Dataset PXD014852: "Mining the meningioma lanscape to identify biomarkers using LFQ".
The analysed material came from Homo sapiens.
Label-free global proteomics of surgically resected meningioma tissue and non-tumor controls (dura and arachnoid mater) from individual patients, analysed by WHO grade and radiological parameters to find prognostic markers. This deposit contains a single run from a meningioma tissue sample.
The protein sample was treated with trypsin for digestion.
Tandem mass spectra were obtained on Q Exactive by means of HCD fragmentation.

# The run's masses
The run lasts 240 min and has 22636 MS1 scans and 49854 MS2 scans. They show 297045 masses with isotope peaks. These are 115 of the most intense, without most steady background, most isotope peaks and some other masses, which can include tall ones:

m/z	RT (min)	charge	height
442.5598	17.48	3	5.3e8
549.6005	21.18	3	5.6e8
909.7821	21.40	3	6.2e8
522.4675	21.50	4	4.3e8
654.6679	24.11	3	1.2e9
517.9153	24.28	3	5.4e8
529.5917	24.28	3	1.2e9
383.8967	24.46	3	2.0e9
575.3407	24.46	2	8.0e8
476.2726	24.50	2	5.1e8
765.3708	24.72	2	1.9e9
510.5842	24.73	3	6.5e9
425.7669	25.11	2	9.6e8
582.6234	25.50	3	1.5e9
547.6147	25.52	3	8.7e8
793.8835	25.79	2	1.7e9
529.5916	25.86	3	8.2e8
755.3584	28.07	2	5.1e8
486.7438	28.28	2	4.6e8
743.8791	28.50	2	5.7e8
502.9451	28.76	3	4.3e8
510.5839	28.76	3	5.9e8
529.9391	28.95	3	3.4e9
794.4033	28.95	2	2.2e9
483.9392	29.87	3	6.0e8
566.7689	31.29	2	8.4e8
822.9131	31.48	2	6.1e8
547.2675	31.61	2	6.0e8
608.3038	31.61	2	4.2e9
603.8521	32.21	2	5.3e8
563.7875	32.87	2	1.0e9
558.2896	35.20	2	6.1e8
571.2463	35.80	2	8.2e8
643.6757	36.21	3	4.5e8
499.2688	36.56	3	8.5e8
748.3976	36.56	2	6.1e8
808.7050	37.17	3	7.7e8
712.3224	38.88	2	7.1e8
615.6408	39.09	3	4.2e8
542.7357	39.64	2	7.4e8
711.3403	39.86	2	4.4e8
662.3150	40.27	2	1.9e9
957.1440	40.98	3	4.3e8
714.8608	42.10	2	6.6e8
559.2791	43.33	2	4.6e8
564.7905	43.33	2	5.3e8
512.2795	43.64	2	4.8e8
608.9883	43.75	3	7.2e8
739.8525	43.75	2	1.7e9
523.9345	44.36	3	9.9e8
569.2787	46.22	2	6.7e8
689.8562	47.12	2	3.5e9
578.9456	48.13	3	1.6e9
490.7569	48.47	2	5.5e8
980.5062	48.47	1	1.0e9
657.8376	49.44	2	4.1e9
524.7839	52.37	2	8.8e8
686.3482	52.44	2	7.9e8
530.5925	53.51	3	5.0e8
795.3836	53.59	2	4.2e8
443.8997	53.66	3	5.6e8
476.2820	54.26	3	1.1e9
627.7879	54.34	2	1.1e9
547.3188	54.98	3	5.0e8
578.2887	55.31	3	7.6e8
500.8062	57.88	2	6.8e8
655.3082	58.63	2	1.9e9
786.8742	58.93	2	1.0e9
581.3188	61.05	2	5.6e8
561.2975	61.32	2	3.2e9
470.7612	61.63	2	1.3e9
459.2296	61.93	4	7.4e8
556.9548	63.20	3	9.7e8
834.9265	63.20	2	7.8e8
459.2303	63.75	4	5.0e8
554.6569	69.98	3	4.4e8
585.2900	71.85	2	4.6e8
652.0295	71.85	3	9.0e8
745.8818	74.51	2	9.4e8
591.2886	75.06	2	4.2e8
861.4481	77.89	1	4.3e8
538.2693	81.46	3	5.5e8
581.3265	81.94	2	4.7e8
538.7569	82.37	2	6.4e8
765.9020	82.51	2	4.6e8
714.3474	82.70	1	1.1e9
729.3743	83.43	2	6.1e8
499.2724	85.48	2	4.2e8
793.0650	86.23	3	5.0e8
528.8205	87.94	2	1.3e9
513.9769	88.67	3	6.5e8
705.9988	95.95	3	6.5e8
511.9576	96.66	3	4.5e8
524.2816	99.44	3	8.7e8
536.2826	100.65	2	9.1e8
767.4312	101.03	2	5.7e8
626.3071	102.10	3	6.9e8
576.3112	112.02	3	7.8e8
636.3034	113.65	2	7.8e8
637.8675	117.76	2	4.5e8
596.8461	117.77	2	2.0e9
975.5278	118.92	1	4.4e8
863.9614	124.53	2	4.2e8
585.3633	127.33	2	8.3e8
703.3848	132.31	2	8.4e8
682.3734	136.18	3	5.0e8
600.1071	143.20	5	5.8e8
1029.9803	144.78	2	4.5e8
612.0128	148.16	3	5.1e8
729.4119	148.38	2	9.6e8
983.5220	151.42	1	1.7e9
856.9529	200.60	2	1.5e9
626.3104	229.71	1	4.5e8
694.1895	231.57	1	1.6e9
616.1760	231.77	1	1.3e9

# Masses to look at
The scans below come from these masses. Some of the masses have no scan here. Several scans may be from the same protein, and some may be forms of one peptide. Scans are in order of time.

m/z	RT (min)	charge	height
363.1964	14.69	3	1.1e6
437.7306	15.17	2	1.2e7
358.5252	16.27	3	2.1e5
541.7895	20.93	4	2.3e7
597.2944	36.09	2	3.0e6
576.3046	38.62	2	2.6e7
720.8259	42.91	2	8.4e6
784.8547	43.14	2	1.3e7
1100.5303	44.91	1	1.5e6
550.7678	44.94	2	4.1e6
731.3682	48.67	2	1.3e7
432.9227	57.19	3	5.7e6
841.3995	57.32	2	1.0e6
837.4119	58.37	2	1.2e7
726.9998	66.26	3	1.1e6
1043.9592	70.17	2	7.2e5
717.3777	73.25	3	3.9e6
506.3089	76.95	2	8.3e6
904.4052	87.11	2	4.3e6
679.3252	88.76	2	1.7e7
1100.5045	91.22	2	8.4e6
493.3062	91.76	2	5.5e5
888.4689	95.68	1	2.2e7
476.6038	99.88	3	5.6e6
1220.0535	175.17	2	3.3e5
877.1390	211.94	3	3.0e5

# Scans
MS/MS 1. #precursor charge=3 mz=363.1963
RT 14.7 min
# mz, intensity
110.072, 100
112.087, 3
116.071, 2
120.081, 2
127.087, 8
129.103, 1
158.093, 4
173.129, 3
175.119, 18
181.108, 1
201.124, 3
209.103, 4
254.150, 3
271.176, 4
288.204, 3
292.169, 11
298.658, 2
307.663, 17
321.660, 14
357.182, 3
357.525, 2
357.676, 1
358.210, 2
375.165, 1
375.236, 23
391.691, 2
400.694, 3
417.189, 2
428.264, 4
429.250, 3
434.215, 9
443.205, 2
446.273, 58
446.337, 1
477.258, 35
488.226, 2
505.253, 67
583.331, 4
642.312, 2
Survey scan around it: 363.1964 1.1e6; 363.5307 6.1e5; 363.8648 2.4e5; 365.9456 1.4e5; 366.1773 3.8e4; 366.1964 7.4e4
Fragment annotation: 175.119: y1; 288.204: y2; 375.236: y3; 446.273: y4; 583.331: y5; 292.169: y5²⁺; 434.215: b3; 505.253: b4; 642.312: b5; 321.660: b5²⁺; 357.182: b6²⁺; 400.694: b7²⁺; 158.093: y1-NH3; 271.176: y2-NH3; 358.210: y3-NH3; 428.264: y4-H2O; 429.250: y4-NH3; 417.189: b3-NH3; 488.226: b4-NH3; 391.691: b7-H2O²⁺; 477.258: a4; 357.525: precursor-NH3³⁺; 173.129: int(SL-CO); 181.108: int(AH-CO); 201.124: int(SL); 209.103: int(AH); 110.072: H immonium; 112.087: R-NH3 immonium
Sequence: [Carbamidomethyl]-RYGAHASLR (75%)

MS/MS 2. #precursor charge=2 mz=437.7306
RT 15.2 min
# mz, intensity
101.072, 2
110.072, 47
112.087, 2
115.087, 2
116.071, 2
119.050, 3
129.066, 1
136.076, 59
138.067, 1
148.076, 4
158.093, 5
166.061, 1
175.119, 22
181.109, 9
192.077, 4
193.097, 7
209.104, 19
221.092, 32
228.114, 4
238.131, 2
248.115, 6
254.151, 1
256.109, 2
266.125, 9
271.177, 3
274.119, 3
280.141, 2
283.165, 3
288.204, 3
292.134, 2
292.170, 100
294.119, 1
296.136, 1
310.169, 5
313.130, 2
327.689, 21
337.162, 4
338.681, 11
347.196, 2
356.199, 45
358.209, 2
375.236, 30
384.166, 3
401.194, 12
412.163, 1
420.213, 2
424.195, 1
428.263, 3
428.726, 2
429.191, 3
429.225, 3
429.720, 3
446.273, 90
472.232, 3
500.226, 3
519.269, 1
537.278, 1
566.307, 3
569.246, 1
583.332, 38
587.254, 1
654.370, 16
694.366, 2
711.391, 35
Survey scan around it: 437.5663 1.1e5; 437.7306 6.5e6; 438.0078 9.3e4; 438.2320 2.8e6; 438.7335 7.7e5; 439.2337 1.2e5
Fragment annotation: 175.119: y1; 288.204: y2; 375.236: y3; 446.273: y4; 583.332: y5; 292.170: y5²⁺; 654.370: y6; 327.689: y6²⁺; 711.391: y7; 356.199: y7²⁺; 221.092: b2; 429.191: b4; 500.226: b5; 587.254: b6; 158.093: y1-NH3; 271.177: y2-NH3; 358.209: y3-NH3; 428.263: y4-H2O; 566.307: y5-NH3; 283.165: y5-H2O²⁺; 694.366: y7-NH3; 347.196: y7-H2O²⁺; 274.119: b3-H2O; 569.246: b6-H2O; 193.097: a2; 401.194: a4; 472.232: a5; 428.726: precursor-H2O²⁺; 101.072: int(GA-CO); 129.066: int(GA); 181.109: int(AH-CO); 209.104: int(AH); 266.125: int(GAH); 280.141: int(AHA); 296.136: int(HAS); 337.162: int(GAHA); 110.072: H immonium; 112.087: R-NH3 immonium; 136.076: Y immonium
Sequence: YGAHASLR (99%)

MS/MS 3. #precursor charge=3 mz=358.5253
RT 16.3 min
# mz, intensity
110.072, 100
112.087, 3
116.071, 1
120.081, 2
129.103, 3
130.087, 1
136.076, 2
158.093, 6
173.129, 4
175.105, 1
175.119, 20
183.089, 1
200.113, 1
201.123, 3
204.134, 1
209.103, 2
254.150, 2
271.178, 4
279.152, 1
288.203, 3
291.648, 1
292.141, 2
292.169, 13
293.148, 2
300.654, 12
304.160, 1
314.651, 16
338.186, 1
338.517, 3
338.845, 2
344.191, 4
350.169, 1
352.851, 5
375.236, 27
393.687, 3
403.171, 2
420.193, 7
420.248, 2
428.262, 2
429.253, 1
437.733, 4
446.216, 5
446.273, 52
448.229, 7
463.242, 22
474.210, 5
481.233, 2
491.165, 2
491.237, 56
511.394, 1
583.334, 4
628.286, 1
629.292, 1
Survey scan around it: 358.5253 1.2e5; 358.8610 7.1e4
Against scan 2, this peptide measures about 199.11 Da heavier. The peaks in common include scan 2's y1, y2, y3, y4, y5 and y5²⁺.
Fragment annotation: 175.119: y1; 288.203: y2; 375.236: y3; 446.273: y4; 583.334: y5; 292.169: y5²⁺; 437.733: y8²⁺; 200.113: b1; 491.237: b4; 314.651: b5²⁺; 350.169: b6²⁺; 393.687: b7²⁺; 158.093: y1-NH3; 271.178: y2-NH3; 428.262: y4-H2O; 403.171: b3-NH3; 474.210: b4-NH3; 463.242: a4; 352.851: precursor-NH3³⁺; 173.129: int(SL-CO); 201.123: int(SL); 209.103: int(AH); 110.072: H immonium; 112.087: R-NH3 immonium; 136.076: Y immonium
Sequence: [Carbamyl]-RYGAHASLR (90%)

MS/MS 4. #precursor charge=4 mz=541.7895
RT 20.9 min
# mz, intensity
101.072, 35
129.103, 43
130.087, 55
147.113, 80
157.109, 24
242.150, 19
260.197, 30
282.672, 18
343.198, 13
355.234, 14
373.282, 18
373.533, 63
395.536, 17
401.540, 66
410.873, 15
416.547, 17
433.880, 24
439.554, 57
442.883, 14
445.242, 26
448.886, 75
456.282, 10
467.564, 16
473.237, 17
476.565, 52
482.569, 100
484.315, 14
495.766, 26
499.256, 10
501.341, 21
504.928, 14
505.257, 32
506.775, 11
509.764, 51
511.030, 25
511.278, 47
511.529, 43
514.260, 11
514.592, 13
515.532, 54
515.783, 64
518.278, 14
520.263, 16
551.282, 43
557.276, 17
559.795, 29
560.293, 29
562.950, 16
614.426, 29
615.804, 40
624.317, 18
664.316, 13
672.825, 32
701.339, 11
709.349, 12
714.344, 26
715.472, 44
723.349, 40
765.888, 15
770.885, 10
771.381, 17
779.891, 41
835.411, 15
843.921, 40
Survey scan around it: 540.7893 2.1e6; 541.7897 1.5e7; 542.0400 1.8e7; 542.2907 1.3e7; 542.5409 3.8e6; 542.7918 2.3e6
Fragment annotation: nothing assigned
Sequence: no confident match

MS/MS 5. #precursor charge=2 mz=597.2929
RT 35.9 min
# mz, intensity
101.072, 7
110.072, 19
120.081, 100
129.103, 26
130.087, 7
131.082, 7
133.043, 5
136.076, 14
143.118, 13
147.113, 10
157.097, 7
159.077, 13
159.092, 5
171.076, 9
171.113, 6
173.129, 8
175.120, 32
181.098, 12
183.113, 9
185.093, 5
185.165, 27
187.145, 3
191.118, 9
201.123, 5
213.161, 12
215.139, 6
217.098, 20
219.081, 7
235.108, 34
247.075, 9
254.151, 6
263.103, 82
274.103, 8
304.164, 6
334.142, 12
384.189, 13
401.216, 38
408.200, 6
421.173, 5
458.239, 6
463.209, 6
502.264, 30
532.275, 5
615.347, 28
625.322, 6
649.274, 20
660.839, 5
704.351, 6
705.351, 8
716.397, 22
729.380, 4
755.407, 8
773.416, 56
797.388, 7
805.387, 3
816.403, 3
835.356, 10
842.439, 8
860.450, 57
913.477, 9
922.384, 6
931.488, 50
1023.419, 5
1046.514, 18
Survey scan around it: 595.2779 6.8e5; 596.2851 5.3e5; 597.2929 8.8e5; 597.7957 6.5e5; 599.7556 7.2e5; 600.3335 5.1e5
Fragment annotation: 175.120: y1; 304.164: y2; 401.216: y3; 502.264: y4; 615.347: y5; 716.397: y6; 773.416: y7; 860.450: y8; 931.488: y9; 1046.514: y10; 263.103: b2; 334.142: b3; 421.173: b4; 384.189: y3-NH3; 755.407: y7-H2O; 842.439: y8-H2O; 913.477: y9-H2O; 235.108: a2; 131.082: int(AS-CO); 159.077: int(AS); 187.145: int(TL-CO); 215.139: int(TL); 274.103: int(DAS); 120.081: F immonium
Sequence: FDASGTLTPER (99%)

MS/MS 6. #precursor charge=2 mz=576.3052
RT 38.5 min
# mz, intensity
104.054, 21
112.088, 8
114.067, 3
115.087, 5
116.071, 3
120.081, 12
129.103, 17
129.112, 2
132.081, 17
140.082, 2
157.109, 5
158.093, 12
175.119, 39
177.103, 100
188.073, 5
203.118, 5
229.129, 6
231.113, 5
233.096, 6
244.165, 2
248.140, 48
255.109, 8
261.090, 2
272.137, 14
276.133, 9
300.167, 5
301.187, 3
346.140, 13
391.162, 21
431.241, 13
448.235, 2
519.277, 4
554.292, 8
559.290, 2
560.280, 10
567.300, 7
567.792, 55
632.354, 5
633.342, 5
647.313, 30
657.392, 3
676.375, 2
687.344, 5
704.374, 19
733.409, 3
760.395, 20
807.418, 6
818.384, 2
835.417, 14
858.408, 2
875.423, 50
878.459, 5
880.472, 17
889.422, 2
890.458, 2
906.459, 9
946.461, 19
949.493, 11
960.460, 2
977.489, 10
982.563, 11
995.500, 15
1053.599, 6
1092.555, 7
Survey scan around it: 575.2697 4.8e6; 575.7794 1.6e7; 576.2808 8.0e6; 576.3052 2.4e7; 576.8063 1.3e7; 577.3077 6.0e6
Fragment annotation: 175.119: y1; 448.235: y4; 519.277: y5; 632.354: y6; 733.409: y7; 880.472: y8; 995.500: y9; 272.137: b2; 633.342: b5; 704.374: b6; 835.417: b7; 906.459: b8; 977.489: b9; 157.109: y1-H2O; 158.093: y1-NH3; 229.129: y2-NH3; 300.167: y3-NH3; 255.109: b2-NH3; 687.344: b6-NH3; 818.384: b7-NH3; 889.422: b8-NH3; 960.460: b9-NH3; 129.112: a1; 676.375: a6; 807.418: a7; 878.459: a8; 949.493: a9; 567.300: precursor-H2O²⁺; 567.792: precursor-NH3²⁺; 104.054: M immonium; 112.088: R-NH3 immonium; 120.081: F immonium
Sequence: RDFTLAMAAR (99%)

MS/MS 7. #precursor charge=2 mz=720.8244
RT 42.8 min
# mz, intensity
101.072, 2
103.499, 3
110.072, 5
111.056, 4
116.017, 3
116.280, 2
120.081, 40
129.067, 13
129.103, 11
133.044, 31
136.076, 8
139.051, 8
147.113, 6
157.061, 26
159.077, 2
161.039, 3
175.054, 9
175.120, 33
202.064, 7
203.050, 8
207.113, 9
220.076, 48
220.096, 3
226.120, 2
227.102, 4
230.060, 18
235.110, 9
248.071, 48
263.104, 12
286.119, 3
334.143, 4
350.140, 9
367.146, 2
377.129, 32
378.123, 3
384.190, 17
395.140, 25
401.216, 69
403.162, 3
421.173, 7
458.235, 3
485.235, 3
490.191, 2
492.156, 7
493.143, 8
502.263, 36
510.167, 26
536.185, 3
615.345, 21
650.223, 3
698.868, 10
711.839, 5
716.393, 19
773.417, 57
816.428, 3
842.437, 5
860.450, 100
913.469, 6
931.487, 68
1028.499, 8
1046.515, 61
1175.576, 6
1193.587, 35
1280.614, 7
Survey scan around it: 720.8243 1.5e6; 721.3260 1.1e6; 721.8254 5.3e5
Compared with scan 5, this peptide measures about 247.06 Da heavier. The peaks in common include scan 5's y3, y4, y5, y6, y7, y8, y9 and y10. Shifted by that mass: scan 5's b2 to 510.167 (b4 here).
Fragment annotation: 175.120: y1; 401.216: y3; 502.263: y4; 615.345: y5; 716.393: y6; 773.417: y7; 860.450: y8; 931.487: y9; 1046.515: y10; 1193.587: y11; 1280.614: y12; 248.071: b2; 395.140: b3; 510.167: b4; 384.190: y3-NH3; 485.235: y4-NH3; 842.437: y8-H2O; 913.469: y9-H2O; 1028.499: y10-H2O; 1175.576: y11-H2O; 230.060: b2-H2O; 377.129: b3-H2O; 492.156: b4-H2O; 650.223: b6-H2O; 133.044: a1; 220.076: a2; 367.146: a3; 159.077: int(AS); 207.113: int(SF-CO); 227.102: int(PE); 235.110: int(SF); 263.104: int(FD); 334.143: int(FDA); 421.173: int(SFDA); 120.081: F immonium
Sequence: C[Carbamidomethyl]SFDASGTLTPER (99%)

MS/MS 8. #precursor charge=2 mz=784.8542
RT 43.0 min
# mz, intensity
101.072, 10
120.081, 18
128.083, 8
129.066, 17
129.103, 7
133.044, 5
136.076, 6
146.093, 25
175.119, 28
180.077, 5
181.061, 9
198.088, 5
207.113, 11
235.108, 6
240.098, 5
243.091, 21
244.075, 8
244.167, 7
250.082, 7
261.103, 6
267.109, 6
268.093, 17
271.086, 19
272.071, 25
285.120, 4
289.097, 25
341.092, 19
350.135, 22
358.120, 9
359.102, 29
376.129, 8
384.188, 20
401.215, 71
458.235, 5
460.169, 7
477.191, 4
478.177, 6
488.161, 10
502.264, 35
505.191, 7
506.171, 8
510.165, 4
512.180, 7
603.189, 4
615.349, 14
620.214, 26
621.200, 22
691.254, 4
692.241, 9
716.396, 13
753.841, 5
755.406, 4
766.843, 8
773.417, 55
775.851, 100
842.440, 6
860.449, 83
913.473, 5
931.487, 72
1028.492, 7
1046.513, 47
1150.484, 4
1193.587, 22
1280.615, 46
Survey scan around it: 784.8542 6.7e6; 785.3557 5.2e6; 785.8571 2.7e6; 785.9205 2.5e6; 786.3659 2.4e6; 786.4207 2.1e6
Against scan 7, the neutral mass is about 128.06 Da heavier. Shared peaks include that scan's y5, y6, y7, y8, y9, y10, y11 and y12. Shifted by that mass: that scan's b2 to 376.129 (b3 here).
Fragment annotation: 175.119: y1; 401.215: y3; 502.264: y4; 615.349: y5; 716.396: y6; 773.417: y7; 860.449: y8; 931.487: y9; 1046.513: y10; 1193.587: y11; 1280.615: y12; 289.097: b2; 376.129: b3; 384.188: y3-NH3; 755.406: y7-H2O; 842.440: y8-H2O; 913.473: y9-H2O; 271.086: b2-H2O; 272.071: b2-NH3; 358.120: b3-H2O; 359.102: b3-NH3; 505.191: b4-H2O; 506.171: b4-NH3; 620.214: b5-H2O; 621.200: b5-NH3; 691.254: b6-H2O; 692.241: b6-NH3; 1150.484: b11-H2O; 101.072: a1; 261.103: a2; 775.851: precursor-H2O²⁺; 207.113: int(SF-CO); 235.108: int(SF); 350.135: int(SFD); 510.165: int(C[Carbamidomethyl]SFD); 120.081: F immonium; 133.044: C(cam) immonium
Sequence: QC[Carbamidomethyl]SFDASGTLTPER (99%)

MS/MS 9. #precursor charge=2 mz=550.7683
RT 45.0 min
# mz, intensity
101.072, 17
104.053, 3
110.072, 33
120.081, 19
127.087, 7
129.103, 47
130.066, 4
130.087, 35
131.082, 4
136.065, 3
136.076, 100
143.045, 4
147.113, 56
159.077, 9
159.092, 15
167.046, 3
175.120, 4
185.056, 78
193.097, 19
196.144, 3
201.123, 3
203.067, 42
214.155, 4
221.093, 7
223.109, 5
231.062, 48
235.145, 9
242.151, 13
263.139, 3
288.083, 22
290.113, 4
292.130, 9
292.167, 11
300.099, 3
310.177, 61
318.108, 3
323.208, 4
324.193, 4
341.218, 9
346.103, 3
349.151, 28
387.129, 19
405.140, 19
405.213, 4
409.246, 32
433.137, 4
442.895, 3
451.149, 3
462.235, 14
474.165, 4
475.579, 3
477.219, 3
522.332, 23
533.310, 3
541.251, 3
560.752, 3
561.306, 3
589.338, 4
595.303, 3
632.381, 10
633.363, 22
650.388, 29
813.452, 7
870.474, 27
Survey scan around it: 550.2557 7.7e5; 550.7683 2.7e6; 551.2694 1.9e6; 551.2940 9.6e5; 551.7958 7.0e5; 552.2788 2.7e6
Fragment annotation: 147.113: y1; 310.177: y2; 409.246: y3; 522.332: y4; 650.388: y5; 813.452: y6; 870.474: y7; 231.062: b2; 288.083: b3; 451.149: b4; 129.103: y1-H2O; 130.087: y1-NH3; 292.167: y2-H2O; 633.363: y5-NH3; 433.137: b4-H2O; 203.067: a2; 193.097: int(GY-CO); 214.155: int(QI-CO); 221.093: int(GY); 235.145: int(VY-CO); 242.151: int(QI); 263.139: int(VY); 292.130: int(YQ); 341.218: int(QIV); 349.151: int(GYQ); 405.213: int(YQI); 462.235: int(GYQI); 101.072: Q immonium; 136.076: Y immonium
Sequence: DDGYQIVYK (99%)

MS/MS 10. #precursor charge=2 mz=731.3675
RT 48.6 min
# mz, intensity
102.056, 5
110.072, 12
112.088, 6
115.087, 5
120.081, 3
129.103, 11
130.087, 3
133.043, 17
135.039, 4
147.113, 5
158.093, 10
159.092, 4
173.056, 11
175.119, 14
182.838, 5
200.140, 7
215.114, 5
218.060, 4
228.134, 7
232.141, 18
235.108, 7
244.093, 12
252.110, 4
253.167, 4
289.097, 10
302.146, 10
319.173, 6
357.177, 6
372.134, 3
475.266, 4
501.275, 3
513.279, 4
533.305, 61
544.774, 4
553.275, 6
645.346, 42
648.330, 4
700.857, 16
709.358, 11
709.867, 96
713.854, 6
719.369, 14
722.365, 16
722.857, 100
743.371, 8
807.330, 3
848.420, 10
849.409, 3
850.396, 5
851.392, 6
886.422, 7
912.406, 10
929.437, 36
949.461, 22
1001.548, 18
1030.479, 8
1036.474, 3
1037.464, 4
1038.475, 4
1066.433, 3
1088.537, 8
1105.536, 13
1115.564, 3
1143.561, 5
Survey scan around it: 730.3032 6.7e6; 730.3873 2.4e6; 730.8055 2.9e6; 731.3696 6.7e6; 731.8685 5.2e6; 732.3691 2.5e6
Fragment annotation: 175.119: y1; 232.141: y2; 319.173: y3; 533.305: y5; 648.330: y6; 719.369: y7; 848.420: y8; 949.461: y9; 645.346: y12²⁺; 173.056: b1; 244.093: b2; 357.177: b3; 513.279: b4; 743.371: b6; 929.437: b8; 1030.479: b9; 1143.561: b10; 158.093: y1-NH3; 215.114: y2-NH3; 302.146: y3-NH3; 1088.537: y10-NH3; 544.774: y10-NH3²⁺; 912.406: b8-NH3; 722.365: precursor-H2O²⁺; 722.857: precursor-NH3²⁺; 102.056: E immonium; 112.088: R-NH3 immonium
Sequence: [Carbamyl]-EALRTEADTISGR (90%)

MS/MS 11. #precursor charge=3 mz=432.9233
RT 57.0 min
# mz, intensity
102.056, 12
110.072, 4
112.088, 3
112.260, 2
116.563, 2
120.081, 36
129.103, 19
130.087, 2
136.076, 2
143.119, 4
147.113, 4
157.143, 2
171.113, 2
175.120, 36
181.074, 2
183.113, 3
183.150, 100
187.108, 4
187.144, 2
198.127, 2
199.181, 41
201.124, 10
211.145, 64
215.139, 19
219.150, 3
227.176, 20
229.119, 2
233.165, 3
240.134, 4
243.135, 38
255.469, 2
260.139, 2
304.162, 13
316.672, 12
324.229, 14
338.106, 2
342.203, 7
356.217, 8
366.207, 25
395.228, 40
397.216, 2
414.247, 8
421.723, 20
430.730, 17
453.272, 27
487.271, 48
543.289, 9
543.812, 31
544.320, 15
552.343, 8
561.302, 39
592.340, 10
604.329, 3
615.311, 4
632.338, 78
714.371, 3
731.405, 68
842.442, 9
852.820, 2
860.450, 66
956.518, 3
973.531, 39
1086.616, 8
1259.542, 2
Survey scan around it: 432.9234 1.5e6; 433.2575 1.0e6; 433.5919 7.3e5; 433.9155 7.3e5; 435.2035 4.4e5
Fragment annotation: 175.120: y1; 304.162: y2; 561.302: y4; 632.338: y5; 316.672: y5²⁺; 731.405: y6; 366.207: y6²⁺; 860.450: y7; 430.730: y7²⁺; 973.531: y8; 487.271: y8²⁺; 1086.616: y9; 543.812: y9²⁺; 592.340: y10²⁺; 395.228: y10³⁺; 211.145: b2; 324.229: b3; 414.247: y3-H2O; 543.289: y4-H2O; 615.311: y5-NH3; 842.442: y7-H2O; 421.723: y7-H2O²⁺; 183.150: a2; 143.119: int(VA-CO); 171.113: int(VA); 199.181: int(LL-CO); 201.124: int(EV-CO); 215.139: int(LE-CO); 227.176: int(LL); 229.119: int(EV); 243.135: int(LE); 342.203: int(LEV); 356.217: int(LLE); 453.272: int(PLLE); 552.343: int(PLLEV); 102.056: E immonium; 112.088: R-NH3 immonium
Sequence: LPLLEVAEKER (99%)

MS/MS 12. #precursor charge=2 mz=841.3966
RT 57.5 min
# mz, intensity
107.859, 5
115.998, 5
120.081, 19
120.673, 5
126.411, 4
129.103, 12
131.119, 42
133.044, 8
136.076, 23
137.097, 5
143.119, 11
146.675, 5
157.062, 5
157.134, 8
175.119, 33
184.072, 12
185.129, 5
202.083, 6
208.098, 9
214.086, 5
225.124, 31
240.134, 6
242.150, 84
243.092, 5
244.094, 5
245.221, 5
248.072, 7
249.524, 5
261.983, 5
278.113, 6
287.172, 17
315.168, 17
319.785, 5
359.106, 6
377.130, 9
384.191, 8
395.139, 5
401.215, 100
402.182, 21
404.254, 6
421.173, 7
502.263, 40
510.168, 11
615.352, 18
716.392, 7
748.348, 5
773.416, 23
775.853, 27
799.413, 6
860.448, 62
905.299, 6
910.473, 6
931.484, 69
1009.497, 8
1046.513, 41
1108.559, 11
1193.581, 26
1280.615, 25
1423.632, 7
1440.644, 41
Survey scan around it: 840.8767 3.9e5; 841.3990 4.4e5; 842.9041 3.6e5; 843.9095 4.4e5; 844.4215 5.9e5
Against scan 8, this peptide measures about 113.08 Da heavier. Shared peaks include that scan's y5, y6, y7, y8, y9, y10, y11 and y12. Shifted by that mass: scan 8's b2 to 402.182 (b3 here).
Fragment annotation: 175.119: y1; 401.215: y3; 502.263: y4; 615.352: y5; 716.392: y6; 773.416: y7; 860.448: y8; 931.484: y9; 1046.513: y10; 1193.581: y11; 1280.615: y12; 1440.644: y13; 242.150: b2; 402.182: b3; 384.191: y3-NH3; 775.853: y14-H2O²⁺; 225.124: b2-NH3; 248.072: int(C[Carbamidomethyl]S); 377.130: int(C[Carbamidomethyl]SF-H2O); 395.139: int(C[Carbamidomethyl]SF); 421.173: int(SFDA); 510.168: int(C[Carbamidomethyl]SFD); 120.081: F immonium; 133.044: C(cam) immonium
Sequence: IQC[Carbamidomethyl]SFDASGTLTPER (99%)

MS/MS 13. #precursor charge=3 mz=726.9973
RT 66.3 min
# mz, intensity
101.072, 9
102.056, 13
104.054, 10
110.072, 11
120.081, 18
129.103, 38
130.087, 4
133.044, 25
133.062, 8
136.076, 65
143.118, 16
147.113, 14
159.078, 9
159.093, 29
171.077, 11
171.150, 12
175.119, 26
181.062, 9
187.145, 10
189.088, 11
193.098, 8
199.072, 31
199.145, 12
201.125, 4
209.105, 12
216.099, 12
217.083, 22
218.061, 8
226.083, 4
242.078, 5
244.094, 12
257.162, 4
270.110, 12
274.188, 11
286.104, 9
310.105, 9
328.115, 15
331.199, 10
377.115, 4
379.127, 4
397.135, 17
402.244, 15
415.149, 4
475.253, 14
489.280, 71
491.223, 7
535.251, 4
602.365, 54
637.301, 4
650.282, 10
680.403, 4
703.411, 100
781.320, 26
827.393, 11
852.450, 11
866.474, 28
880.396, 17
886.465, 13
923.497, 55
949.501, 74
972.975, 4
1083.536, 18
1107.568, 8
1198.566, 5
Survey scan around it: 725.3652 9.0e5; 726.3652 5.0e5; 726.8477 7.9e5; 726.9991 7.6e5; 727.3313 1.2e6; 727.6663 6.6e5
Fragment annotation: 175.119: y1; 274.188: y2; 402.244: y3; 489.280: y4; 602.365: y5; 703.411: y6; 866.474: y7; 923.497: y8; 1083.536: y9; 1198.566: y10; 244.094: b2; 535.251: b4; 650.282: b5; 781.320: b6; 880.396: b7; 491.223: b8²⁺; 257.162: y2-NH3; 226.083: b2-H2O; 216.099: a2; 201.125: int(VT); 218.061: int(C[Carbamidomethyl]G); 377.115: int(TDC[Carbamidomethyl]); 101.072: Q immonium; 102.056: E immonium; 104.054: M immonium; 133.044: C(cam) immonium; 136.076: Y immonium
Sequence: NEKYDMVTDC[Carbamidomethyl]GYTISQVR (99%)
Likely interfering peptide: ESESAPGDFSLSVK, charge 2, m/z 726.85; its peaks: 147.113: y1; 217.083: b2; 680.403: y6; 852.450: y8; 949.501: y9; 1107.568: y11

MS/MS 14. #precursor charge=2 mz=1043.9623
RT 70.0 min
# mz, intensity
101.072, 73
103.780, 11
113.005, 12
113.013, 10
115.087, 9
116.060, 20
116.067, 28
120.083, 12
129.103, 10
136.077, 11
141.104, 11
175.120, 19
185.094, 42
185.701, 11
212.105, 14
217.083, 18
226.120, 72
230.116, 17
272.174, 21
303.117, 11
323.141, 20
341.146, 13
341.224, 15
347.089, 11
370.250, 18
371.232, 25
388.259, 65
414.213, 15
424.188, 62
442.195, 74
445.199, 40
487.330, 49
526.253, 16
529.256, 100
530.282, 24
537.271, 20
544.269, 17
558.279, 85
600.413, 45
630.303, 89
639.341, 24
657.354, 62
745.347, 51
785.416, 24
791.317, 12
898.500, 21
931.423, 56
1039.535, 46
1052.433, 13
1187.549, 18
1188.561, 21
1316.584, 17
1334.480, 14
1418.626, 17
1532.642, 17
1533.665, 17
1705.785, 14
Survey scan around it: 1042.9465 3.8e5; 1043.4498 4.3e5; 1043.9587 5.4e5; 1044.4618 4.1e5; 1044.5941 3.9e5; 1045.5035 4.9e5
Fragment annotation: 175.120: y1; 272.174: y2; 529.256: y4; 630.303: y5; 745.347: y6; 931.423: y7; 1187.549: y9; 1316.584: y10; 1532.642: y12; 341.146: b3; 442.195: b4; 323.141: b3-H2O; 424.188: b4-H2O; 537.271: b5-H2O; 185.094: a2; 101.072: Q immonium; 1188.561: y9 isotope
Sequence: DPQTLDTEQQWDTPC[Carbamidomethyl]PR (99%)

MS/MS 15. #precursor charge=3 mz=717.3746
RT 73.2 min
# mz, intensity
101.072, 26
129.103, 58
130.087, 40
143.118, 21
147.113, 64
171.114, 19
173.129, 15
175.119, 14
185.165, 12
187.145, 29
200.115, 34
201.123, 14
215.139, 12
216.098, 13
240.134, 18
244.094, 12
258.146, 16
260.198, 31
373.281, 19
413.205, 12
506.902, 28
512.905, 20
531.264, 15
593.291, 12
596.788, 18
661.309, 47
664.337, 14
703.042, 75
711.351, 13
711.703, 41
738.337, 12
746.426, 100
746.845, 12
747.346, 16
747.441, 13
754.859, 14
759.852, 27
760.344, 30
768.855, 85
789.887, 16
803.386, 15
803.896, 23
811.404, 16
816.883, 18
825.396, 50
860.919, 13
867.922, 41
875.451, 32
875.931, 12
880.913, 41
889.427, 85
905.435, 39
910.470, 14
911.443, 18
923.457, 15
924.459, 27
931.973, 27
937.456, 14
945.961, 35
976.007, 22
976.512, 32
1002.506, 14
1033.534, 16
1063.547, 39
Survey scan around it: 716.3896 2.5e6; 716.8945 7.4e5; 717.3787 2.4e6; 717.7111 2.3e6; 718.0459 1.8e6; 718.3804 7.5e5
Fragment annotation: 147.113: y1; 260.198: y2; 373.281: y3; 187.145: y3²⁺; 976.007: y19²⁺; 200.115: b1; 531.264: b11²⁺; 596.788: b12²⁺; 661.309: b13²⁺; 768.855: b15²⁺; 825.396: b16²⁺; 889.427: b17²⁺; 945.961: b18²⁺; 1002.506: b19²⁺; 129.103: y1-H2O; 130.087: y1-NH3; 759.852: b15-H2O²⁺; 760.344: b15-NH3²⁺; 816.883: b16-NH3²⁺; 880.913: b17-NH3²⁺; 937.456: b18-NH3²⁺; 711.703: precursor-NH3³⁺; 215.139: int(TL); 216.098: int(NT); 244.094: int(EN); 101.072: Q immonium; 976.512: y19²⁺ isotope
Sequence: [Carbamyl]-RPPGRPGGGGEMENTLQLIK (75%)

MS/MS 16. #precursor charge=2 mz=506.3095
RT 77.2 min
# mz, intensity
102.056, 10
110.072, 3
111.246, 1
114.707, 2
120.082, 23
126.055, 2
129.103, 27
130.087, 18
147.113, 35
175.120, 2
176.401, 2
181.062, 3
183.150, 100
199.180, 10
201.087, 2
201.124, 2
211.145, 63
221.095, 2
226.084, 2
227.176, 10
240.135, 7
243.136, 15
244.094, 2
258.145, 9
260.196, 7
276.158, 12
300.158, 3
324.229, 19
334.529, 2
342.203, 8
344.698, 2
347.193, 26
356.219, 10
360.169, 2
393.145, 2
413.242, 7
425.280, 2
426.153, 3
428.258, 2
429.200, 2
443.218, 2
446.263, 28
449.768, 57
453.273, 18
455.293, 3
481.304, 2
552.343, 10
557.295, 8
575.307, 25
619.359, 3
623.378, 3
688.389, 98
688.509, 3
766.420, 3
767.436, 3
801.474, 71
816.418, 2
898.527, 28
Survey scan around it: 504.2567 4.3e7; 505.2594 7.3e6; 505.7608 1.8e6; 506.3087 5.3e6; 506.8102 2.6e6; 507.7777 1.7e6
Against scan 11, this peptide measures about 285.14 Da lighter. The peaks in common include scan 11's b2 and b3. Moved by the same mass: that scan's y4 to 276.158 (y2 here), y5 to 347.193 (y3 here), y6 to 446.263 (y4 here), y7 to 575.307 (y5 here), y8 to 688.389 (y6 here).
Fragment annotation: 147.113: y1; 276.158: y2; 347.193: y3; 446.263: y4; 575.307: y5; 688.389: y6; 344.698: y6²⁺; 801.474: y7; 898.527: y8; 449.768: y8²⁺; 211.145: b2; 324.229: b3; 129.103: y1-H2O; 130.087: y1-NH3; 258.145: y2-H2O; 557.295: y5-H2O; 183.150: a2; 199.180: int(LL-CO); 201.087: int(AE); 227.176: int(LL); 243.136: int(LE); 300.158: int(EVA); 342.203: int(LEV); 356.219: int(LLE); 413.242: int(LEVA); 429.200: int(EVAE); 453.273: int(PLLE); 552.343: int(PLLEV); 623.378: int(PLLEVA); 102.056: E immonium
Sequence: LPLLEVAEK (99%)

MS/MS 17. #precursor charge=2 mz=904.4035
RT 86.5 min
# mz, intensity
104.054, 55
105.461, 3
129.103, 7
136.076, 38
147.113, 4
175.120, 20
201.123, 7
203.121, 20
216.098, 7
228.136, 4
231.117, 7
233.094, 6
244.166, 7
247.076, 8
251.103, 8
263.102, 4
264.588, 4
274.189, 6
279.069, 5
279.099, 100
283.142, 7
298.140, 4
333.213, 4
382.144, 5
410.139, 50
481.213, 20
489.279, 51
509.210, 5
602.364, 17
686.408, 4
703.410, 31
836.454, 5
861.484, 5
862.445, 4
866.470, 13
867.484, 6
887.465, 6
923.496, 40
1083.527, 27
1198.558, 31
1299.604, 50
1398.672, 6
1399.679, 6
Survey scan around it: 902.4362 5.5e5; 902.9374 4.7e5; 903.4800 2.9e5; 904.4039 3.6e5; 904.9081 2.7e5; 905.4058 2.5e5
Compared with scan 13, the neutral mass is about 371.18 Da lighter. The peaks in common include that scan's y2, y4, y5, y6, y7, y8, y9 and y10. Shifted by that mass: that scan's b5 to 279.099 (b2 here), b6 to 410.139 (b3 here), b7 to 509.210 (b4 here).
Fragment annotation: 175.120: y1; 274.189: y2; 489.279: y4; 602.364: y5; 703.410: y6; 866.470: y7; 923.496: y8; 1083.527: y9; 1198.558: y10; 1299.604: y11; 1398.672: y12; 279.099: b2; 410.139: b3; 509.210: b4; 251.103: a2; 382.144: a3; 481.213: a4; 201.123: int(VT); 203.121: int(MV-CO); 216.098: int(SQ); 228.136: int(QV); 231.117: int(MV); 247.076: int(DM); 104.054: M immonium; 136.076: Y immonium; 1399.679: y12 isotope
Sequence: YDMVTDC[Carbamidomethyl]GYTISQVR (99%)

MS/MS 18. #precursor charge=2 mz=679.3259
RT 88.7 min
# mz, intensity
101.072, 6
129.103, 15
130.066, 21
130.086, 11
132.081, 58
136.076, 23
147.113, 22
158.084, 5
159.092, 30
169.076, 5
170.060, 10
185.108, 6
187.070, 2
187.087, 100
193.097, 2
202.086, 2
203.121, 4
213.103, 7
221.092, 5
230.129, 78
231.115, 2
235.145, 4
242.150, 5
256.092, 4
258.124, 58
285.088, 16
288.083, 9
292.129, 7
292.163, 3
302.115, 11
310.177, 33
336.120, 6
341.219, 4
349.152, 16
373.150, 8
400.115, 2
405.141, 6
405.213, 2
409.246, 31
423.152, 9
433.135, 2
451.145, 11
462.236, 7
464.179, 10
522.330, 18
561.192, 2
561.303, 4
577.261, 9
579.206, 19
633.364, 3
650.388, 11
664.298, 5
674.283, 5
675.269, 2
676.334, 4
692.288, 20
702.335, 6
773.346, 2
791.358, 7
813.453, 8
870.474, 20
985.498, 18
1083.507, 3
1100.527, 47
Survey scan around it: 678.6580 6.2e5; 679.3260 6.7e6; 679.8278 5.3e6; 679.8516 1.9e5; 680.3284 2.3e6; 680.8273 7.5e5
Compared with scan 9, this peptide measures about 257.12 Da heavier. The peaks in common include that scan's y1, y2, y3, y4, y5, y6 and y7.
Fragment annotation: 147.113: y1; 310.177: y2; 409.246: y3; 522.330: y4; 650.388: y5; 813.453: y6; 870.474: y7; 985.498: y8; 1100.527: y9; 258.124: b2; 373.150: b3; 129.103: y1-H2O; 130.086: y1-NH3; 633.364: y5-NH3; 1083.507: y9-NH3; 230.129: a2; 193.097: int(GY-CO); 221.092: int(GY); 242.150: int(QI); 288.083: int(DDG); 292.129: int(YQ); 302.115: int(WD); 336.120: int(DGY); 341.219: int(QIV); 349.152: int(GYQ); 405.213: int(YQI); 451.145: int(DDGY); 462.236: int(GYQI); 464.179: int(DGYQ); 101.072: Q immonium; 136.076: Y immonium; 159.092: W immonium
Sequence: AWDDGYQIVYK (99%)

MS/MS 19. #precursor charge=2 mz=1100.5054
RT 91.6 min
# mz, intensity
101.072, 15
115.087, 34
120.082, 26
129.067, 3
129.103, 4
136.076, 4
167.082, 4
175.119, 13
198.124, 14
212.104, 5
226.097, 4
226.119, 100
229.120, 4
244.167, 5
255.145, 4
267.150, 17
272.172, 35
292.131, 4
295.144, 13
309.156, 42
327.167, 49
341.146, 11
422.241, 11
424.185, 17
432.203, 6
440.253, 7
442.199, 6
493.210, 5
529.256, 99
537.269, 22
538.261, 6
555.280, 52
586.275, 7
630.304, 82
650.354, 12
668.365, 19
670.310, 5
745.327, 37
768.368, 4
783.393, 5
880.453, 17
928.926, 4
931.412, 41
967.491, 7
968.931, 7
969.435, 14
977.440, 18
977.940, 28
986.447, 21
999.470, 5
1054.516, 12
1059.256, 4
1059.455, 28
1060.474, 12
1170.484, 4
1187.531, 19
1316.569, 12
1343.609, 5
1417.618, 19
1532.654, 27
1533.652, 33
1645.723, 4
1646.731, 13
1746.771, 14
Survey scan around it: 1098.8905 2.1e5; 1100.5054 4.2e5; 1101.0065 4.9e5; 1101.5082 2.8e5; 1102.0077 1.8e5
Relative to scan 14, the neutral mass is about 113.09 Da heavier. Recurring here: that scan's y1, y2, y4, y5, y7, y9, y10 and y12. Moved by the same mass: that scan's b4 to 555.280 (b5 here).
Fragment annotation: 175.119: y1; 272.172: y2; 432.203: y3; 529.256: y4; 630.304: y5; 745.327: y6; 931.412: y7; 1059.455: y8; 1187.531: y9; 1316.569: y10; 1417.618: y11; 1532.654: y12; 1645.723: y13; 1746.771: y14; 986.447: y16²⁺; 229.120: b2; 555.280: b5; 668.365: b6; 783.393: b7; 255.145: y2-NH3; 928.926: y15-H2O²⁺; 977.440: y16-H2O²⁺; 977.940: y16-NH3²⁺; 537.269: b5-H2O; 650.354: b6-H2O; 198.124: int(PQ-CO); 226.119: int(PQ); 309.156: int(PQT-H2O); 327.167: int(PQT); 341.146: int(DPQ); 440.253: int(PQTL); 101.072: Q immonium; 1533.652: y12 isotope
Sequence: LDPQTLDTEQQWDTPC[Carbamidomethyl]PR (99%)

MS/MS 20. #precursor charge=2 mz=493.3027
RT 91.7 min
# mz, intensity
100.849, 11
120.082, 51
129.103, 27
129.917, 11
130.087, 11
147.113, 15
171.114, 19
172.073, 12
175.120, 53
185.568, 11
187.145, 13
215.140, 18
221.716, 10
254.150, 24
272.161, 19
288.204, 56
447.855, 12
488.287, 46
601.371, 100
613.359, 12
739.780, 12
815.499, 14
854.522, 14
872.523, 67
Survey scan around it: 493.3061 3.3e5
Fragment annotation: 175.120: y1; 288.204: y2; 488.287: y4; 601.371: y5; 815.499: y7; 872.523: y8; 171.114: b2; 272.161: b3; 854.522: y8-H2O; 254.150: b3-H2O; 187.145: int(TL-CO); 215.140: int(TL)
Sequence: IGTLLAELR (90%)

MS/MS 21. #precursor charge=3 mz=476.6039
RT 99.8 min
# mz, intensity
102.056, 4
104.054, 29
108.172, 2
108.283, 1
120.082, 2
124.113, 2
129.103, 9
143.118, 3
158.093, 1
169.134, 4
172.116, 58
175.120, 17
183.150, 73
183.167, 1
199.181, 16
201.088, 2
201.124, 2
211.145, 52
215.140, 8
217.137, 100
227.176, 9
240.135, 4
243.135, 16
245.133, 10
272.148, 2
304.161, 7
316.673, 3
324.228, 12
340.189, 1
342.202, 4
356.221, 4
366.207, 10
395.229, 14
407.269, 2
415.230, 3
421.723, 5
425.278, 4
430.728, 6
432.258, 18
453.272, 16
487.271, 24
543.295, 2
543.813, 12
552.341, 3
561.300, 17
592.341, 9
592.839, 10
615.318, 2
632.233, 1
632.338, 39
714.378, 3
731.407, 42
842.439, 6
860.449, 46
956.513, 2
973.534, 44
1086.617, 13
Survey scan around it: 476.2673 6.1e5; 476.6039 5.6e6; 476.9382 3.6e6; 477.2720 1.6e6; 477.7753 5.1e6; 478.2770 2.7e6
Relative to scan 11, this peptide measures about 131.04 Da heavier. Recurring here: scan 11's y7, y7²⁺, y8, y8²⁺, y9, y9²⁺, y10²⁺ and y10³⁺.
Fragment annotation: 175.120: y1; 304.161: y2; 432.258: y3; 561.300: y4; 632.338: y5; 316.673: y5²⁺; 731.407: y6; 366.207: y6²⁺; 860.449: y7; 430.728: y7²⁺; 973.534: y8; 487.271: y8²⁺; 1086.617: y9; 543.813: y9²⁺; 592.341: y10²⁺; 395.229: y10³⁺; 245.133: b2; 158.093: y1-NH3; 415.230: y3-NH3; 543.295: y4-H2O; 272.148: y4-H2O²⁺; 714.378: y6-NH3; 842.439: y7-H2O; 421.723: y7-H2O²⁺; 956.513: y8-NH3; 217.137: a2; 183.150: int(LP-CO); 199.181: int(LL-CO); 201.088: int(AE); 211.145: int(LP); 215.140: int(LE-CO); 227.176: int(LL); 243.135: int(LE); 324.228: int(LPL); 342.202: int(LEV); 356.221: int(LLE); 453.272: int(PLLE); 552.341: int(PLLEV); 102.056: E immonium; 104.054: M immonium; 592.839: y10²⁺ isotope
Sequence: MLPLLEVAEKER (99%)

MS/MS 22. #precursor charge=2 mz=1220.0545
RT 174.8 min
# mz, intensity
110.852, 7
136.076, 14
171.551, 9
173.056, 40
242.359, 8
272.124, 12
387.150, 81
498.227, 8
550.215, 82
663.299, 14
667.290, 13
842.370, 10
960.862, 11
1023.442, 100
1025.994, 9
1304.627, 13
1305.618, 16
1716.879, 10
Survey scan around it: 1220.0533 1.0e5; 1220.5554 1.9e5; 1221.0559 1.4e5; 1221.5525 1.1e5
Fragment annotation: 667.290: y5; 1023.442: y8; 1304.627: y11; 173.056: b1; 272.124: b2; 387.150: b3; 550.215: b4; 663.299: b5; 136.076: Y immonium
Sequence: [Carbamyl]-EVDYLETQNPALPC[Carbamidomethyl]VEFDEK (40%)

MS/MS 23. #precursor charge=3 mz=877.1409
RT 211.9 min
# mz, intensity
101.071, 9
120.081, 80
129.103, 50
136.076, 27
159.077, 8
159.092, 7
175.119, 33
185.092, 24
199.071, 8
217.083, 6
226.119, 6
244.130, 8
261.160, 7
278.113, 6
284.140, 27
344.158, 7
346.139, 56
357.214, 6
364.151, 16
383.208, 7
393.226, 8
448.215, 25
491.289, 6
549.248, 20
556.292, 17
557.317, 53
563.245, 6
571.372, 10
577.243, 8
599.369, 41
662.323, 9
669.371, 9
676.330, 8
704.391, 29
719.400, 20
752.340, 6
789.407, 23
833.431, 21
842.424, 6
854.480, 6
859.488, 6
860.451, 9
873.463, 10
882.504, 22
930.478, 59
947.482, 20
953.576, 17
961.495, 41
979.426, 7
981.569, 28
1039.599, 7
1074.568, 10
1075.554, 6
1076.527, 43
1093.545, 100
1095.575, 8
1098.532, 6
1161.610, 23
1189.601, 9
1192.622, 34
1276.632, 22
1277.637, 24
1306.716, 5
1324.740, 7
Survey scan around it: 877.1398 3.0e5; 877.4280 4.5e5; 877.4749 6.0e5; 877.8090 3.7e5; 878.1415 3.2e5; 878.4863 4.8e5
Fragment annotation: 175.119: y1; 393.226: y3; 556.292: y4; 669.371: y5; 873.463: y7; 930.478: y8; 1093.545: y9; 1192.622: y10; 599.369: b5; 882.504: b7; 981.569: b8; 491.289: b8²⁺; 1324.740: b12; 719.400: b13²⁺; 1076.527: y9-NH3; 120.081: b2-NH3²⁺; 1306.716: b12-H2O; 571.372: a5; 953.576: a8; 159.077: int(GT); 261.160: int(FL); 278.113: int(YGG); 284.140: int(PW); 344.158: int(GTGQ); 383.208: int(PWV); 101.071: Q immonium; 136.076: Y immonium; 159.092: W immonium
Sequence: VRVPFPWVGTGQLVYGGFLYFAR (99%)

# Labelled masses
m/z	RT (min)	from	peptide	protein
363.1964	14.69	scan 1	[Carbamidomethyl]-RYGAHASLR (uncertain)	OLFML3, if the peptide is right
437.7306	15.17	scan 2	YGAHASLR	OLFML3
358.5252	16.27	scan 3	[Carbamyl]-RYGAHASLR	OLFML3
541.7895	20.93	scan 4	unassigned	-
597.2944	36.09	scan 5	FDASGTLTPER	OLFML3
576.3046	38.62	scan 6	RDFTLAMAAR	OLFML3
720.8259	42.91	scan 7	C[Carbamidomethyl]SFDASGTLTPER	OLFML3
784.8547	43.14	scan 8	QC[Carbamidomethyl]SFDASGTLTPER	OLFML3
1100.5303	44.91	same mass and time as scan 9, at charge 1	DDGYQIVYK	OLFML3
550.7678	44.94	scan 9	DDGYQIVYK	OLFML3
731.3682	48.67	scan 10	[Carbamyl]-EALRTEADTISGR	OLFML3
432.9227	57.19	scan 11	LPLLEVAEKER	OLFML3
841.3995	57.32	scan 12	IQC[Carbamidomethyl]SFDASGTLTPER	OLFML3
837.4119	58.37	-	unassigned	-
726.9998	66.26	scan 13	NEKYDMVTDC[Carbamidomethyl]GYTISQVR	OLFML3
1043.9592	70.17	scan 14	DPQTLDTEQQWDTPC[Carbamidomethyl]PR	OLFML3
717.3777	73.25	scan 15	[Carbamyl]-RPPGRPGGGGEMENTLQLIK (uncertain)	OLFML3, if the peptide is right
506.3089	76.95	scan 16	LPLLEVAEK	OLFML3
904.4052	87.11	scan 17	YDMVTDC[Carbamidomethyl]GYTISQVR	OLFML3
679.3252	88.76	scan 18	AWDDGYQIVYK	OLFML3
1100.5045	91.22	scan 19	LDPQTLDTEQQWDTPC[Carbamidomethyl]PR	OLFML3
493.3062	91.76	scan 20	IGTLLAELR	HUWE1
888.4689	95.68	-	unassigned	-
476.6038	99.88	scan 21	MLPLLEVAEKER	OLFML3
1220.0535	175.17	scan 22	[Carbamyl]-EVDYLETQNPALPC[Carbamidomethyl]VEFDEK (only a guess)	OLFML3, if the peptide is right
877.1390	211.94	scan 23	VRVPFPWVGTGQLVYGGFLYFAR	OLFML3

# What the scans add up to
- Scans 2, 3, 5, 6, 7, 8, 9, 10, 11, 12, 13, 14, 16, 17, 18, 19, 21 and 23: 18 peptides of Olfactomedin-like protein 3 (OLFML3, Q9NRN5). These scans cover residues 62-86, 126-143, 187-196, 201-223, 301-318, 345-359, 368-376 and 386-396 of its 406 residues. Scans 1, 15 and 22 may belong here too.